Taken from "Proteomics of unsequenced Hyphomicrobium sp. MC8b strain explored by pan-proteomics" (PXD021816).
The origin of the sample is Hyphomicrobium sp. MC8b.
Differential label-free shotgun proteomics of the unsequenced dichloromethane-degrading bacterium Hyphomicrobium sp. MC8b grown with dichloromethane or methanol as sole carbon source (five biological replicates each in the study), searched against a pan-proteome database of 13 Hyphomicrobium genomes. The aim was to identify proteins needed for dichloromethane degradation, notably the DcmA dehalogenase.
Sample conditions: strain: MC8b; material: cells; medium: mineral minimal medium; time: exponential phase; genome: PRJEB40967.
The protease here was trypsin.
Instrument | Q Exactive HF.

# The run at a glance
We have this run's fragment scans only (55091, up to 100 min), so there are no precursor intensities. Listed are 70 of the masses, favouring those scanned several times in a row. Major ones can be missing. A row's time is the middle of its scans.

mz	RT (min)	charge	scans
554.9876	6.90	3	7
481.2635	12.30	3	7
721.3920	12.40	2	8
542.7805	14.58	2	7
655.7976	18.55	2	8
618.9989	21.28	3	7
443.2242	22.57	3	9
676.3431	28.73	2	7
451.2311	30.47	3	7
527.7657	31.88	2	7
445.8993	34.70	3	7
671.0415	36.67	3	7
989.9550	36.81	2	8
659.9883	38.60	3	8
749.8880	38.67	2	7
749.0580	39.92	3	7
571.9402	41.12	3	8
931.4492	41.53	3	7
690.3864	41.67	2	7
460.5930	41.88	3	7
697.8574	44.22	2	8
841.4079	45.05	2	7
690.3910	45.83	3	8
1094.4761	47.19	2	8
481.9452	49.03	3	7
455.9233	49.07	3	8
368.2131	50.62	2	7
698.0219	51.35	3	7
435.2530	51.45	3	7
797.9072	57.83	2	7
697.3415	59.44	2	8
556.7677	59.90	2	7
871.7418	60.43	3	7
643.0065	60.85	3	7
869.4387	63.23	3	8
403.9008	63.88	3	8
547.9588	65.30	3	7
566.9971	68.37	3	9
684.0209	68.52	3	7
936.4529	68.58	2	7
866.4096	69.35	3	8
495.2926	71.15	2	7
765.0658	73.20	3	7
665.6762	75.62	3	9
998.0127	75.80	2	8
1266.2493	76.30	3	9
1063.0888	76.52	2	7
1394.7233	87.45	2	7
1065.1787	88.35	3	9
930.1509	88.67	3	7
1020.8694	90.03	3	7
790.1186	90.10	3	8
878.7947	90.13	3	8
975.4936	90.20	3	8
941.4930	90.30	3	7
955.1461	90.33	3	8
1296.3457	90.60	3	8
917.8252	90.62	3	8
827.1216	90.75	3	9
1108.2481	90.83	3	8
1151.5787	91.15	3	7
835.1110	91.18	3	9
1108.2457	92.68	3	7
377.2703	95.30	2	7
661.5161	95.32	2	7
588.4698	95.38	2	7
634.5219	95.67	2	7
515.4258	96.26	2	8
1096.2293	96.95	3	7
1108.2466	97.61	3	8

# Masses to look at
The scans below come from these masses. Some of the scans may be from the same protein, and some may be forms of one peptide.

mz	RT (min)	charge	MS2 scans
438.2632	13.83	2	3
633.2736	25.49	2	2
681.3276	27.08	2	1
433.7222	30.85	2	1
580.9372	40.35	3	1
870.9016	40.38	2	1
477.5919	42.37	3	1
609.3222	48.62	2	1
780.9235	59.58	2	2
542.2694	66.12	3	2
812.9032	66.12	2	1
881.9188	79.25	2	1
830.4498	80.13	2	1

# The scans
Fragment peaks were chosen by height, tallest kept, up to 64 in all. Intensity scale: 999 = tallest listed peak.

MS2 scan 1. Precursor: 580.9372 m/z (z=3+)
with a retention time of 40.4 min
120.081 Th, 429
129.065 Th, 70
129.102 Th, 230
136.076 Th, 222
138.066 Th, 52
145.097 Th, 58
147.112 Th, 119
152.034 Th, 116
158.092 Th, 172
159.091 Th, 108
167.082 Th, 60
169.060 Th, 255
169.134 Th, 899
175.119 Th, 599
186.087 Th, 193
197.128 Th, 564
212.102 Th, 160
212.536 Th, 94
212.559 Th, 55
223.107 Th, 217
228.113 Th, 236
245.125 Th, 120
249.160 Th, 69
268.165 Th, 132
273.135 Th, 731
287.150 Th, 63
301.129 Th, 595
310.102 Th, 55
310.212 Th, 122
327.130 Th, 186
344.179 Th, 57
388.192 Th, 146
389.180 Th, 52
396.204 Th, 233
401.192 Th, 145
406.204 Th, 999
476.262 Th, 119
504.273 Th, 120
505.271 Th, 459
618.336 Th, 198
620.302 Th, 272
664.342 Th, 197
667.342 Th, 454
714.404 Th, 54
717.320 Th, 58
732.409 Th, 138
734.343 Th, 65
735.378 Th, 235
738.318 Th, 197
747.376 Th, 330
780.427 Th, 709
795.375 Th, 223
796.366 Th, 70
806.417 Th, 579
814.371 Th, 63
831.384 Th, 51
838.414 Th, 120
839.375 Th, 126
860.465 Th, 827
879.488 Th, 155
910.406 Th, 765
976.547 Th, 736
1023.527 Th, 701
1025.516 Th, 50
Suggested sequence: ATFRFGDDPNDVGSSR
Confidence in the match: 0.99
Also possible: none
Assignments: 175.119 is y1 | 406.204 is y4 | 505.271 is y5 | 620.302 is y6 | 734.343 is y7 | 831.384 is y8 | 476.262 is b4 | 795.375 is b7 | 910.406 is b8 | 158.092 is y1-NH3 | 245.125 is y2-NH3 | 388.192 is y4-H2O | 389.180 is y4-NH3 | 717.320 is y7-NH3 | 814.371 is y8-NH3 | 145.097 is a2 | 327.130 is internal DPN | 120.081 is immonium F

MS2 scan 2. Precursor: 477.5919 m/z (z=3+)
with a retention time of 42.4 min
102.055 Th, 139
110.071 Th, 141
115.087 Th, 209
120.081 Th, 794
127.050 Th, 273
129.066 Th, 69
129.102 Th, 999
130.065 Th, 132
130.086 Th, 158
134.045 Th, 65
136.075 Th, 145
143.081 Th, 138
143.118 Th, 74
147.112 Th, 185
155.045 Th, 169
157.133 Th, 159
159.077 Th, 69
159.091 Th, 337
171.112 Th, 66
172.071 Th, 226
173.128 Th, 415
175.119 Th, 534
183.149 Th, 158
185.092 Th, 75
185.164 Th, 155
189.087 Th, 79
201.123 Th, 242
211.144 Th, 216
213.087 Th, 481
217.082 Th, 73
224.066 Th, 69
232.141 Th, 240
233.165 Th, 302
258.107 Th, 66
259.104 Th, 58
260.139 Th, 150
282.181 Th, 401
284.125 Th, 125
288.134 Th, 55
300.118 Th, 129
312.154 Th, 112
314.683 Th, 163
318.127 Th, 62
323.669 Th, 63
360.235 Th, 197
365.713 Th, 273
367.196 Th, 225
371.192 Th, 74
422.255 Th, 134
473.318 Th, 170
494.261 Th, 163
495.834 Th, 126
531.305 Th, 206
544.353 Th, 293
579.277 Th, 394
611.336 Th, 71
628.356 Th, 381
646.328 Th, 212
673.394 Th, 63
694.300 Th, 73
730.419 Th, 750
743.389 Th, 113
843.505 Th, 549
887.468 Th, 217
Suggested sequence: GNSETVLGEALKGR
Confidence in the match: 0.99
Also possible: none
Assignments: 175.119 is y1 | 232.141 is y2 | 360.235 is y3 | 473.318 is y4 | 544.353 is y5 | 673.394 is y6 | 730.419 is y7 | 365.713 is y7(2+) | 843.505 is y8 | 422.255 is y8(2+) | 172.071 is b2 | 259.104 is b3 | 155.045 is b2-NH3 | 258.107 is internal GEA | 300.118 is internal SET-H2O | 318.127 is internal SET | 371.192 is internal LGEA | 102.055 is immonium E

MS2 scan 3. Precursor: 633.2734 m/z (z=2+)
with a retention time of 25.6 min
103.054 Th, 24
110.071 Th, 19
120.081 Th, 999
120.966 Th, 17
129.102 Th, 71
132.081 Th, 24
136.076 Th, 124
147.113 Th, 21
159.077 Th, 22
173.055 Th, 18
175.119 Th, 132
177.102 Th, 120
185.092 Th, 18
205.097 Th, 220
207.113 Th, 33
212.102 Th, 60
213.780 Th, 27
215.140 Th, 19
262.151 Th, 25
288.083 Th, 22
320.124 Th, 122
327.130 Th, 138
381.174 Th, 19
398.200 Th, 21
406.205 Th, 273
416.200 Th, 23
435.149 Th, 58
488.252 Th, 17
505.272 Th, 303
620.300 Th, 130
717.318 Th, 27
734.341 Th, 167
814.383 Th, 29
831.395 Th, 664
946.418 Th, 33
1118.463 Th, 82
Against scan 1, this peptide measures about 475.26 Da lighter. The peaks in common include that scan's y1, y4, y5, y6, y7 and y8. Shifted by that mass: scan 1's b7 to 320.124 (b3 here), b8 to 435.149 (b4 here).
Suggested sequence: FGDDPNDVGSSR
Confidence in the match: 0.99
Also possible: none
Assignments: 175.119 is y1 | 262.151 is y2 | 406.205 is y4 | 505.272 is y5 | 620.300 is y6 | 734.341 is y7 | 831.395 is y8 | 416.200 is y8(2+) | 946.418 is y9 | 1118.463 is y11 | 205.097 is b2 | 320.124 is b3 | 435.149 is b4 | 717.318 is y7-NH3 | 177.102 is a2 | 173.055 is internal GD | 212.102 is internal PN | 288.083 is internal GDD | 327.130 is internal DPN | 120.081 is immonium F

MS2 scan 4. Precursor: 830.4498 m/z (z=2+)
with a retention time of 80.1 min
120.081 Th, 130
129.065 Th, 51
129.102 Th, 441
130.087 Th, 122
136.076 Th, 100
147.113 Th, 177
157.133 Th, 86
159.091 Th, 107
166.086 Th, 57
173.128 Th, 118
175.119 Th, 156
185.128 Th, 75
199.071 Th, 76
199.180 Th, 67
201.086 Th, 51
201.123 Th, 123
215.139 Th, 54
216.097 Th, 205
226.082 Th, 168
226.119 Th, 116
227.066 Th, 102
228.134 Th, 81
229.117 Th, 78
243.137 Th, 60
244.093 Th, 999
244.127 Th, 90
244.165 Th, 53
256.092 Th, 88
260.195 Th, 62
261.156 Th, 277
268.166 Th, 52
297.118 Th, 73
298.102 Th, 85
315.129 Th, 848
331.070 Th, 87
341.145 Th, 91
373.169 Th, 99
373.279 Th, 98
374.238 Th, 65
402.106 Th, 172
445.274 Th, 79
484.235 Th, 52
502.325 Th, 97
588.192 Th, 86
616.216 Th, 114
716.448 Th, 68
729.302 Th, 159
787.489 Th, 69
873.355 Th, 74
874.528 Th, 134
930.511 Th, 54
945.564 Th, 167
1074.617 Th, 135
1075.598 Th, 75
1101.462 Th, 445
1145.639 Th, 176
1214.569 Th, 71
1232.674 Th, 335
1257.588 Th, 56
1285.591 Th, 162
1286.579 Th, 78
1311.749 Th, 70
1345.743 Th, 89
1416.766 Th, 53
Suggested sequence: NEALSAEASATLELLK
Confidence in the match: 0.90
Also possible: none
Assignments: 147.113 is y1 | 260.195 is y2 | 373.279 is y3 | 502.325 is y4 | 716.448 is y6 | 787.489 is y7 | 874.528 is y8 | 945.564 is y9 | 1074.617 is y10 | 1145.639 is y11 | 1232.674 is y12 | 1345.743 is y13 | 1416.766 is y14 | 244.093 is b2 | 315.129 is b3 | 129.102 is y1-H2O | 130.087 is y1-NH3 | 226.082 is b2-H2O | 227.066 is b2-NH3 | 297.118 is b3-H2O | 298.102 is b3-NH3 | 216.097 is a2 | 157.133 is internal AL-CO | 173.128 is internal LS-CO | 185.128 is internal AL | 201.086 is internal EA | 201.123 is internal LS | 215.139 is internal TL

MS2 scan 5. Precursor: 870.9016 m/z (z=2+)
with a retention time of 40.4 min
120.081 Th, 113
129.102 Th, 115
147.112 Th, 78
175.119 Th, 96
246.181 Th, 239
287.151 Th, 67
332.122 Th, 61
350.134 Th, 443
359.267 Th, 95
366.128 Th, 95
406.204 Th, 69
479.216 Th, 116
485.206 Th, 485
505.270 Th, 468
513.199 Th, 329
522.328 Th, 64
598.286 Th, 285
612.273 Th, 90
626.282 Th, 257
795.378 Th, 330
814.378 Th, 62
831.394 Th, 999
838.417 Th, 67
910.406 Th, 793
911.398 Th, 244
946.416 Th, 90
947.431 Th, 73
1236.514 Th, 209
The same neutral mass as scan 1, at another charge and at about the same time. The peaks in common include scan 1's b7, b8, y1, y4, y5 and y8.
Suggested sequence: ATFRFGDDPNDVGSSR
Confidence in the match: 0.90
Also possible: none
Assignments: 175.119 is y1 | 406.204 is y4 | 505.270 is y5 | 831.394 is y8 | 946.416 is y9 | 795.378 is b7 | 910.406 is b8 | 1236.514 is b11 | 814.378 is y8-NH3 | 120.081 is immonium F

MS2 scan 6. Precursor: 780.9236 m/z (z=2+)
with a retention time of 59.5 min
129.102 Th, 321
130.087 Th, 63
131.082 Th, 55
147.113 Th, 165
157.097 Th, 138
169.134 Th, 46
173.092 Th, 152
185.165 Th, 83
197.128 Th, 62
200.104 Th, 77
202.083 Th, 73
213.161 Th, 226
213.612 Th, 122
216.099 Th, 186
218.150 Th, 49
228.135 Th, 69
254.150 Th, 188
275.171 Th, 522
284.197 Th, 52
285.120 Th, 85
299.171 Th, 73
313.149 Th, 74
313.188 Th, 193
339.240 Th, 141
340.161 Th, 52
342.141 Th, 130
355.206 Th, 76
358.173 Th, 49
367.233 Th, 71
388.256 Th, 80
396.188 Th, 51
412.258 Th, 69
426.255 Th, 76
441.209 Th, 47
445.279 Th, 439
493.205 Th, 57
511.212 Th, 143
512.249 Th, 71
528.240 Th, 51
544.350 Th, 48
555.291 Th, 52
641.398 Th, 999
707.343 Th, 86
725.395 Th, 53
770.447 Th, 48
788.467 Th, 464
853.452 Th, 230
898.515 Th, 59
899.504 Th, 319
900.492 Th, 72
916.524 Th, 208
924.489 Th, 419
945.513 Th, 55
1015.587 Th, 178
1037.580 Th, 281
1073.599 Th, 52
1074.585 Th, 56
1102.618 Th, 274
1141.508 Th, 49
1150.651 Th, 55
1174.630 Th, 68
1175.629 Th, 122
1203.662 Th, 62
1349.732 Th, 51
Suggested sequence: VGSNTSVQFPVGLGAK
Confidence in the match: 0.99
Also possible: none
Assignments: 147.113 is y1 | 218.150 is y2 | 275.171 is y3 | 388.256 is y4 | 445.279 is y5 | 544.350 is y6 | 641.398 is y7 | 788.467 is y8 | 916.524 is y9 | 1015.587 is y10 | 1102.618 is y11 | 1203.662 is y12 | 157.097 is b2 | 358.173 is b4 | 130.087 is y1-NH3 | 899.504 is y9-NH3 | 340.161 is b4-H2O | 441.209 is b5-H2O | 528.240 is b6-H2O | 129.102 is a2 | 169.134 is internal PV-CO | 197.128 is internal PV | 202.083 is internal SN | 216.099 is internal NT | 228.135 is internal VQ | 254.150 is internal PVG | 299.171 is internal GLGA | 367.233 is internal PVGL

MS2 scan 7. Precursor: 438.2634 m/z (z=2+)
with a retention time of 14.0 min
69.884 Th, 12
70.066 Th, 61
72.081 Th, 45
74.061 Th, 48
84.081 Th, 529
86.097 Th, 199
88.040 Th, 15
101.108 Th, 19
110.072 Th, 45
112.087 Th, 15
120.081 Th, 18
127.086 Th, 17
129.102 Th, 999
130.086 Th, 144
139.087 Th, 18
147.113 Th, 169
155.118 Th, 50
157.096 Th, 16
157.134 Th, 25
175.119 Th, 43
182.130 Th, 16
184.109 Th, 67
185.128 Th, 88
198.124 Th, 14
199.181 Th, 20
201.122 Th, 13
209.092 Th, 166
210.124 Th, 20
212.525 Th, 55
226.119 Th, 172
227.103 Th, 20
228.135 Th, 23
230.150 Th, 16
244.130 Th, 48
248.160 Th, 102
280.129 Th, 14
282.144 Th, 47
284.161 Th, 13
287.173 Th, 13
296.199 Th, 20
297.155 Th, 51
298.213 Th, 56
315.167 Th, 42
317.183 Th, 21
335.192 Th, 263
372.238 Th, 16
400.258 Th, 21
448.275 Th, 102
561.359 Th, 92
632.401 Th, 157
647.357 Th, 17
Suggested sequence: DKALISTK
Confidence in the match: 0.99
Also possible: none
Assignments: 147.113 is y1 | 248.160 is y2 | 335.192 is y3 | 448.275 is y4 | 561.359 is y5 | 632.401 is y6 | 244.130 is b2 | 315.167 is b3 | 129.102 is y1-H2O | 130.086 is y1-NH3 | 230.150 is y2-H2O | 317.183 is y3-H2O | 372.238 is y7-NH3(2+) | 226.119 is b2-H2O | 227.103 is b2-NH3 | 297.155 is b3-H2O | 88.040 is a1 | 287.173 is a3 | 298.213 is internal ALI | 74.061 is immonium T | 84.081 is immonium K-NH3 | 86.097 is immonium L/I | 101.108 is immonium K

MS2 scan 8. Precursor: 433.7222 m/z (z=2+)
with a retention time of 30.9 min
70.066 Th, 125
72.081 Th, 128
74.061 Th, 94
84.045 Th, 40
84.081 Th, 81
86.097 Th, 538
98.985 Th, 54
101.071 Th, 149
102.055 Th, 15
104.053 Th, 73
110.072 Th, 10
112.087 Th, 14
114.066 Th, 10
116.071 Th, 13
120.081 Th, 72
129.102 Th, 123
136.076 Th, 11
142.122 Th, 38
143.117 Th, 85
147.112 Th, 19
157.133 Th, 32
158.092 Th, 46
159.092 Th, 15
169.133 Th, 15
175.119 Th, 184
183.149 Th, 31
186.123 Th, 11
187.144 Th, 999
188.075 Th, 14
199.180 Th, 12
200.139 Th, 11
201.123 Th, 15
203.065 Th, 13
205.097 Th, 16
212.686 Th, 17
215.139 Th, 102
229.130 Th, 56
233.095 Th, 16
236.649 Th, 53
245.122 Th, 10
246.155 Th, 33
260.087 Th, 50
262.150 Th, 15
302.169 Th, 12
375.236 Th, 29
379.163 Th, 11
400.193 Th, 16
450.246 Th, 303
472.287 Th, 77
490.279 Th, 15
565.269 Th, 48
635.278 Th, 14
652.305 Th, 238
Suggested sequence: TLSDGFAR
Confidence in the match: 0.99
Also possible: none
Assignments: 175.119 is y1 | 246.155 is y2 | 450.246 is y4 | 565.269 is y5 | 652.305 is y6 | 215.139 is b2 | 302.169 is b3 | 158.092 is y1-NH3 | 229.130 is y2-NH3 | 635.278 is y6-NH3 | 74.061 is a1 | 187.144 is a2 | 201.123 is internal LS | 203.065 is internal SD | 205.097 is internal GF | 260.087 is internal SDG | 86.097 is immonium L/I | 112.087 is immonium R-NH3 | 120.081 is immonium F

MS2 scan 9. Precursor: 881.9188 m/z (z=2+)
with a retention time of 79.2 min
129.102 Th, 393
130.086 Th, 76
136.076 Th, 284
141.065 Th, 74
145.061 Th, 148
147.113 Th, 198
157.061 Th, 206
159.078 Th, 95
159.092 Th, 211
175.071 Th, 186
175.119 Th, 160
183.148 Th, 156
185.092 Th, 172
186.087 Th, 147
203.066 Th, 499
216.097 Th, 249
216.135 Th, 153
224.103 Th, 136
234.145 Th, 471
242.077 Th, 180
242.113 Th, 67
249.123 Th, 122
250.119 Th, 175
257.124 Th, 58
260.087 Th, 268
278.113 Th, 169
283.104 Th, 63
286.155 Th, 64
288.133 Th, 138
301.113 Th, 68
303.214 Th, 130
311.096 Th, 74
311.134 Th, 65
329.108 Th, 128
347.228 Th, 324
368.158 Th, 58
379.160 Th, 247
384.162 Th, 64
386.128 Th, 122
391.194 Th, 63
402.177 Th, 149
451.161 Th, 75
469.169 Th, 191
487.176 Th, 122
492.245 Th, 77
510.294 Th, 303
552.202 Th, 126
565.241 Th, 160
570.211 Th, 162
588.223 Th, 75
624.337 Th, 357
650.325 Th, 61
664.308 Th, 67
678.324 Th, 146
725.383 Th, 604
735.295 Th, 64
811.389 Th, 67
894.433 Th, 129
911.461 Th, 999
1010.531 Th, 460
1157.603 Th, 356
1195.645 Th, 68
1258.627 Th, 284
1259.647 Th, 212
Suggested sequence: SDGSGTTFVWTNYLSK
Confidence in the match: 0.99
Also possible: none
Assignments: 147.113 is y1 | 234.145 is y2 | 347.228 is y3 | 510.294 is y4 | 624.337 is y5 | 725.383 is y6 | 911.461 is y7 | 1010.531 is y8 | 1157.603 is y9 | 203.066 is b2 | 260.087 is b3 | 129.102 is y1-H2O | 130.086 is y1-NH3 | 216.135 is y2-H2O | 894.433 is y7-NH3 | 242.077 is b3-H2O | 329.108 is b4-H2O | 386.128 is b5-H2O | 487.176 is b6-H2O | 588.223 is b7-H2O | 735.295 is b8-H2O | 175.071 is a2 | 141.065 is internal GT-H2O | 145.061 is internal GS | 159.078 is internal GT | 216.097 is internal TN | 249.123 is internal TF | 250.119 is internal NY-CO | 278.113 is internal NY | 286.155 is internal VW | 288.133 is internal WT | 379.160 is internal TNY | 391.194 is internal NYL | 402.177 is internal WTN | 492.245 is internal TNYL | 565.241 is internal WTNY | 136.076 is immonium Y | 159.092 is immonium W

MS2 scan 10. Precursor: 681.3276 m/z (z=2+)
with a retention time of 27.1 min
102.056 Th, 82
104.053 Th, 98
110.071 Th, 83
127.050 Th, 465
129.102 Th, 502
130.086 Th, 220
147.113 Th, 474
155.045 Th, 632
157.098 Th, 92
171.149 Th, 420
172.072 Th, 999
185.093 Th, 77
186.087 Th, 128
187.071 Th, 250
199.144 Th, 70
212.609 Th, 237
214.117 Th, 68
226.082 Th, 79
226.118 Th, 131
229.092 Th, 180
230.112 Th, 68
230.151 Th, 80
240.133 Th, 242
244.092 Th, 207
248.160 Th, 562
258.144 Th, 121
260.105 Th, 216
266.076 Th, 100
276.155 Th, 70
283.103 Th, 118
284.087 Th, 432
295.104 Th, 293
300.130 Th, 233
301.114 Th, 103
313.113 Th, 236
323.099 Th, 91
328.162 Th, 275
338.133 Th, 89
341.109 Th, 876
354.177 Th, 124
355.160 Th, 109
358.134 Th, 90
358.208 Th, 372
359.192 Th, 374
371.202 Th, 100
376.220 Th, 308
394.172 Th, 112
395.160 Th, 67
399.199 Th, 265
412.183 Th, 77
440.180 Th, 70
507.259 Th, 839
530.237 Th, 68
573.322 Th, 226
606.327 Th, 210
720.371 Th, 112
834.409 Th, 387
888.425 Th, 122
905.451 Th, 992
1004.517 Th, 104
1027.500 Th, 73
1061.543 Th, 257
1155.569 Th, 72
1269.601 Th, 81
Suggested sequence: GNEGVANNVMQTK
Confidence in the match: 0.99
Also possible: none
Assignments: 147.113 is y1 | 248.160 is y2 | 376.220 is y3 | 507.259 is y4 | 606.327 is y5 | 720.371 is y6 | 834.409 is y7 | 905.451 is y8 | 1004.517 is y9 | 1061.543 is y10 | 172.072 is b2 | 301.114 is b3 | 358.134 is b4 | 129.102 is y1-H2O | 130.086 is y1-NH3 | 230.151 is y2-H2O | 358.208 is y3-H2O | 359.192 is y3-NH3 | 888.425 is y8-NH3 | 155.045 is b2-NH3 | 283.103 is b3-H2O | 284.087 is b3-NH3 | 341.109 is b4-NH3 | 440.180 is b5-NH3 | 157.098 is internal GV | 186.087 is internal AN | 187.071 is internal EG | 214.117 is internal NV | 226.082 is internal NE-H2O | 229.092 is internal NN | 230.112 is internal QT | 244.092 is internal NE | 260.105 is internal MQ | 300.130 is internal ANN | 328.162 is internal NNV | 399.199 is internal VANN | 102.056 is immonium E | 104.053 is immonium M

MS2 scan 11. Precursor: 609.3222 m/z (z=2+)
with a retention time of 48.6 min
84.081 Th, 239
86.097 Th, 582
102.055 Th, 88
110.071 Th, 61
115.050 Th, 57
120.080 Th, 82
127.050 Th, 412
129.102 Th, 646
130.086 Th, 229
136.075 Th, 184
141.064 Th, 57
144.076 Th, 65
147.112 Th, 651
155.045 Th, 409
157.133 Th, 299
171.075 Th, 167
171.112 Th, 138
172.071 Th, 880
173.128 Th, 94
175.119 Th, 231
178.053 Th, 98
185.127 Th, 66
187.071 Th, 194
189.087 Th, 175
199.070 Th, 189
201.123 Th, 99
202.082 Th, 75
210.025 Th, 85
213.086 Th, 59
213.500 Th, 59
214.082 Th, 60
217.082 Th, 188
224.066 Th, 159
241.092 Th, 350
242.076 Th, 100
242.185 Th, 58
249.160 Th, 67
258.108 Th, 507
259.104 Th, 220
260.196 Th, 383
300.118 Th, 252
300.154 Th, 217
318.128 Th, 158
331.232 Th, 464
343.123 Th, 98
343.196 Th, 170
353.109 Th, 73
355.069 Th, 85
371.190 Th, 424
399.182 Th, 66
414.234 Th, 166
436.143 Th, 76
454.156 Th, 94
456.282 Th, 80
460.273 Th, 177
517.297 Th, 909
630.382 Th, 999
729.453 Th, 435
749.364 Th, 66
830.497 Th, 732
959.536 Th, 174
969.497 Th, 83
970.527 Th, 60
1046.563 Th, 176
Relative to scan 2, the neutral mass is about 213.12 Da lighter. The peaks in common include scan 2's b2 and b3. Shifted by that mass: that scan's y3 to 147.112 (y1 here), y4 to 260.196 (y2 here), y5 to 331.232 (y3 here), y6 to 460.273 (y4 here), y7 to 517.297 (y5 here).
Suggested sequence: GNSETVLGEALK
Confidence in the match: 0.99
Also possible: none
Assignments: 147.112 is y1 | 260.196 is y2 | 331.232 is y3 | 460.273 is y4 | 517.297 is y5 | 630.382 is y6 | 729.453 is y7 | 830.497 is y8 | 959.536 is y9 | 1046.563 is y10 | 172.071 is b2 | 259.104 is b3 | 129.102 is y1-H2O | 130.086 is y1-NH3 | 242.185 is y2-H2O | 155.045 is b2-NH3 | 241.092 is b3-H2O | 242.076 is b3-NH3 | 144.076 is a2 | 157.133 is internal AL-CO | 171.112 is internal LG | 173.128 is internal TV-CO | 185.127 is internal AL | 187.071 is internal GE | 189.087 is internal SE-CO | 199.070 is internal SE-H2O | 201.123 is internal TV | 202.082 is internal NS | 217.082 is internal SE | 258.108 is internal GEA | 300.118 is internal SET-H2O | 300.154 is internal LGE | 318.128 is internal SET | 371.190 is internal LGEA | 84.081 is immonium K-NH3 | 86.097 is immonium L/I | 102.055 is immonium E

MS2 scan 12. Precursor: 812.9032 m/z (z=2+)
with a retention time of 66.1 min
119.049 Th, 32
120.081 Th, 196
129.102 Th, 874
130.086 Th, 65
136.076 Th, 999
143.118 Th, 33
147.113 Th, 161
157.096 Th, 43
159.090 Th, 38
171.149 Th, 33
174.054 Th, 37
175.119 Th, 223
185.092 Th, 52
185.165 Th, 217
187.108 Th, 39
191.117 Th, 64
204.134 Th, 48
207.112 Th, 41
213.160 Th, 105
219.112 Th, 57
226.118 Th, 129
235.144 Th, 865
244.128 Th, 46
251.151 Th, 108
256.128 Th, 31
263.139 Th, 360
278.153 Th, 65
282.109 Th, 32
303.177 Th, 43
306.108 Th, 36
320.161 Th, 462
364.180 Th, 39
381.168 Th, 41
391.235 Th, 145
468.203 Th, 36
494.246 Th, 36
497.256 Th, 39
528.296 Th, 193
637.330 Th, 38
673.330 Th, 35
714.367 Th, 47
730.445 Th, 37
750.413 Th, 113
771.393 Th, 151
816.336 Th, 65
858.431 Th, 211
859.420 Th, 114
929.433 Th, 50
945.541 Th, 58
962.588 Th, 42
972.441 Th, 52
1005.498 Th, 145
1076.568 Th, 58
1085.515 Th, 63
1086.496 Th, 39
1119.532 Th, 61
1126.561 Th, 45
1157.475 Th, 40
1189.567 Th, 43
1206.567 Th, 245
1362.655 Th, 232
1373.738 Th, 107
Suggested sequence: YVGVSNFSGWHLMK
Confidence in the match: 0.99
Also possible: none
Assignments: 147.113 is y1 | 278.153 is y2 | 391.235 is y3 | 528.296 is y4 | 714.367 is y5 | 771.393 is y6 | 858.431 is y7 | 1005.498 is y8 | 1119.532 is y9 | 1206.567 is y10 | 1362.655 is y12 | 263.139 is b2 | 320.161 is b3 | 129.102 is y1-H2O | 130.086 is y1-NH3 | 494.246 is y8-H2O(2+) | 1189.567 is y10-NH3 | 673.330 is y12-NH3(2+) | 235.144 is a2 | 157.096 is internal VG | 187.108 is internal VS | 226.118 is internal GVS-H2O | 244.128 is internal GVS | 251.151 is internal HL | 381.168 is internal GWH | 120.081 is immonium F | 136.076 is immonium Y | 159.090 is immonium W

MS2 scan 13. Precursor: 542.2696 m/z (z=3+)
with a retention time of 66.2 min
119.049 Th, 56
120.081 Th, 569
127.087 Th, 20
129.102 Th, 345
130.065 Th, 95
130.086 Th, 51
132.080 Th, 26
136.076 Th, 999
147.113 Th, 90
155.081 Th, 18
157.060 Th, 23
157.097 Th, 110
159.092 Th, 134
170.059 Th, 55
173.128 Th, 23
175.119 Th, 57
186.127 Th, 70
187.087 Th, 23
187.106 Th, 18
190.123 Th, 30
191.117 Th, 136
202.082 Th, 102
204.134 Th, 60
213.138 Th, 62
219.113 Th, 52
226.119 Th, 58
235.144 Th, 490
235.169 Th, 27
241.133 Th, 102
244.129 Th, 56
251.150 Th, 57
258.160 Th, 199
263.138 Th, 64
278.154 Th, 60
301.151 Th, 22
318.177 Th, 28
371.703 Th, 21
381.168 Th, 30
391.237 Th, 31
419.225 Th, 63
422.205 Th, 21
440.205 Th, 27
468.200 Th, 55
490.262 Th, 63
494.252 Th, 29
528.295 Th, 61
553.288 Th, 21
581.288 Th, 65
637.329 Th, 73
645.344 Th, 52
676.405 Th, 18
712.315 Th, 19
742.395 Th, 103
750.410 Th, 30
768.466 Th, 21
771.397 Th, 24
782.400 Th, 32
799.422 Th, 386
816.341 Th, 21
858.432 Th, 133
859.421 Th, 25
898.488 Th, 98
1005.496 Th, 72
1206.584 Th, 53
Same neutral mass as scan 12, at another charge and at about the same time. Recurring here: that scan's y1, y2, y3, y4, y6, y7, y8 and y10.
Suggested sequence: YVGVSNFSGWHLMK
Confidence in the match: 0.99
Also possible: none
Assignments: 147.113 is y1 | 278.154 is y2 | 391.237 is y3 | 528.295 is y4 | 771.397 is y6 | 858.432 is y7 | 1005.496 is y8 | 1206.584 is y10 | 263.138 is b2 | 419.225 is b4 | 129.102 is y1-H2O | 130.086 is y1-NH3 | 494.252 is y8-H2O(2+) | 235.144 is a2 | 157.097 is internal VG | 187.106 is internal VS | 202.082 is internal SN | 226.119 is internal GVS-H2O | 244.129 is internal GVS | 251.150 is internal HL | 301.151 is internal VSN | 381.168 is internal GWH | 468.200 is internal SGWH | 120.081 is immonium F | 136.076 is immonium Y | 159.092 is immonium W

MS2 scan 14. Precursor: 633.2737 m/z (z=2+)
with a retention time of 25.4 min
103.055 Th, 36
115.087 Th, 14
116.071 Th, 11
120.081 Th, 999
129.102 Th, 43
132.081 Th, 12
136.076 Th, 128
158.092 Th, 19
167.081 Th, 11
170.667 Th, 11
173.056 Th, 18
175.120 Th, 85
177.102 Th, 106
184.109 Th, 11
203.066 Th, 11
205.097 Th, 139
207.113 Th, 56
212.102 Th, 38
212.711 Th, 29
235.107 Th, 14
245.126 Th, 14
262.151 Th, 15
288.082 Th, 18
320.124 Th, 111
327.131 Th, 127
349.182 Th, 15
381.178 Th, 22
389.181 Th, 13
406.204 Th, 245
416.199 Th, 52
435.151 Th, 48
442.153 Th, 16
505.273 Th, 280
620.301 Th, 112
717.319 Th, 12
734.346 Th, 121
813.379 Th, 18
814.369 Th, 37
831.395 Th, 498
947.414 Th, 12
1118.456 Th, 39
Same precursor as scan 3 and at about the same time. Shared peaks include that scan's y1, y2, y4, y5, y6, y7, y8 and y8(2+).
Suggested sequence: FGDDPNDVGSSR
Confidence in the match: 0.99
Also possible: none
Assignments: 175.120 is y1 | 262.151 is y2 | 349.182 is y3 | 406.204 is y4 | 505.273 is y5 | 620.301 is y6 | 734.346 is y7 | 831.395 is y8 | 416.199 is y8(2+) | 205.097 is b2 | 320.124 is b3 | 435.151 is b4 | 158.092 is y1-NH3 | 245.126 is y2-NH3 | 389.181 is y4-NH3 | 717.319 is y7-NH3 | 813.379 is y8-H2O | 814.369 is y8-NH3 | 177.102 is a2 | 173.056 is internal GD | 184.109 is internal PN-CO | 212.102 is internal PN | 288.082 is internal GDD | 327.131 is internal DPN | 120.081 is immonium F

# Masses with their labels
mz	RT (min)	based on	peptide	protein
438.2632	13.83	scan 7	DKALISTK	Predicted oxidoreductase (A0A1I7NSC5)
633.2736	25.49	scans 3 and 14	FGDDPNDVGSSR	Predicted oxidoreductase (A0A1I7NSC5)
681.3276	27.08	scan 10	GNEGVANNVMQTK	Phosphate-binding protein PstS (N0B8X7)
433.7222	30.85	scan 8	TLSDGFAR	rnd
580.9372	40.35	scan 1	ATFRFGDDPNDVGSSR	Predicted oxidoreductase (A0A1I7NSC5)
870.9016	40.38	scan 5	ATFRFGDDPNDVGSSR	Predicted oxidoreductase (A0A1I7NSC5)
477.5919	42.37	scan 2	GNSETVLGEALKGR	Predicted oxidoreductase (A0A1I7NSC5)
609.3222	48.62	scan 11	GNSETVLGEALK	Predicted oxidoreductase (A0A1I7NSC5)
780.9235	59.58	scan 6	VGSNTSVQFPVGLGAK	Phosphate-binding protein PstS (N0B8X7)
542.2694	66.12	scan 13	YVGVSNFSGWHLMK	Predicted oxidoreductase (A0A1I7NSC5)
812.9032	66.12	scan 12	YVGVSNFSGWHLMK	Predicted oxidoreductase (A0A1I7NSC5)
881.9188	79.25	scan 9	SDGSGTTFVWTNYLSK	Phosphate-binding protein PstS (N0B8X7)
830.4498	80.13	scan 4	NEALSAEASATLELLK	rnd

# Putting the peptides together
- Scans 1, 2, 3, 5, 7, 11, 12, 13 and 14: 6 peptides of Predicted oxidoreductase (SAMN04488557_3228, A0A1I7NSC5, Hyphomicrobium facile). These scans cover residues 65-78, 80-103 and 154-167 of its 341 residues.
- Scans 4 and 8: 2 peptides of Ribonuclease D (rnd, A0A1I7NQD7, Hyphomicrobium facile). These scans cover residues 261-268 and 296-311 of its 384 residues.
- Scans 6, 9 and 10: 3 peptides of Phosphate-binding protein PstS (HYPDE_24023, N0B8X7, Hyphomicrobium denitrificans). These scans cover residues 158-173 and 182-210 of its 347 residues.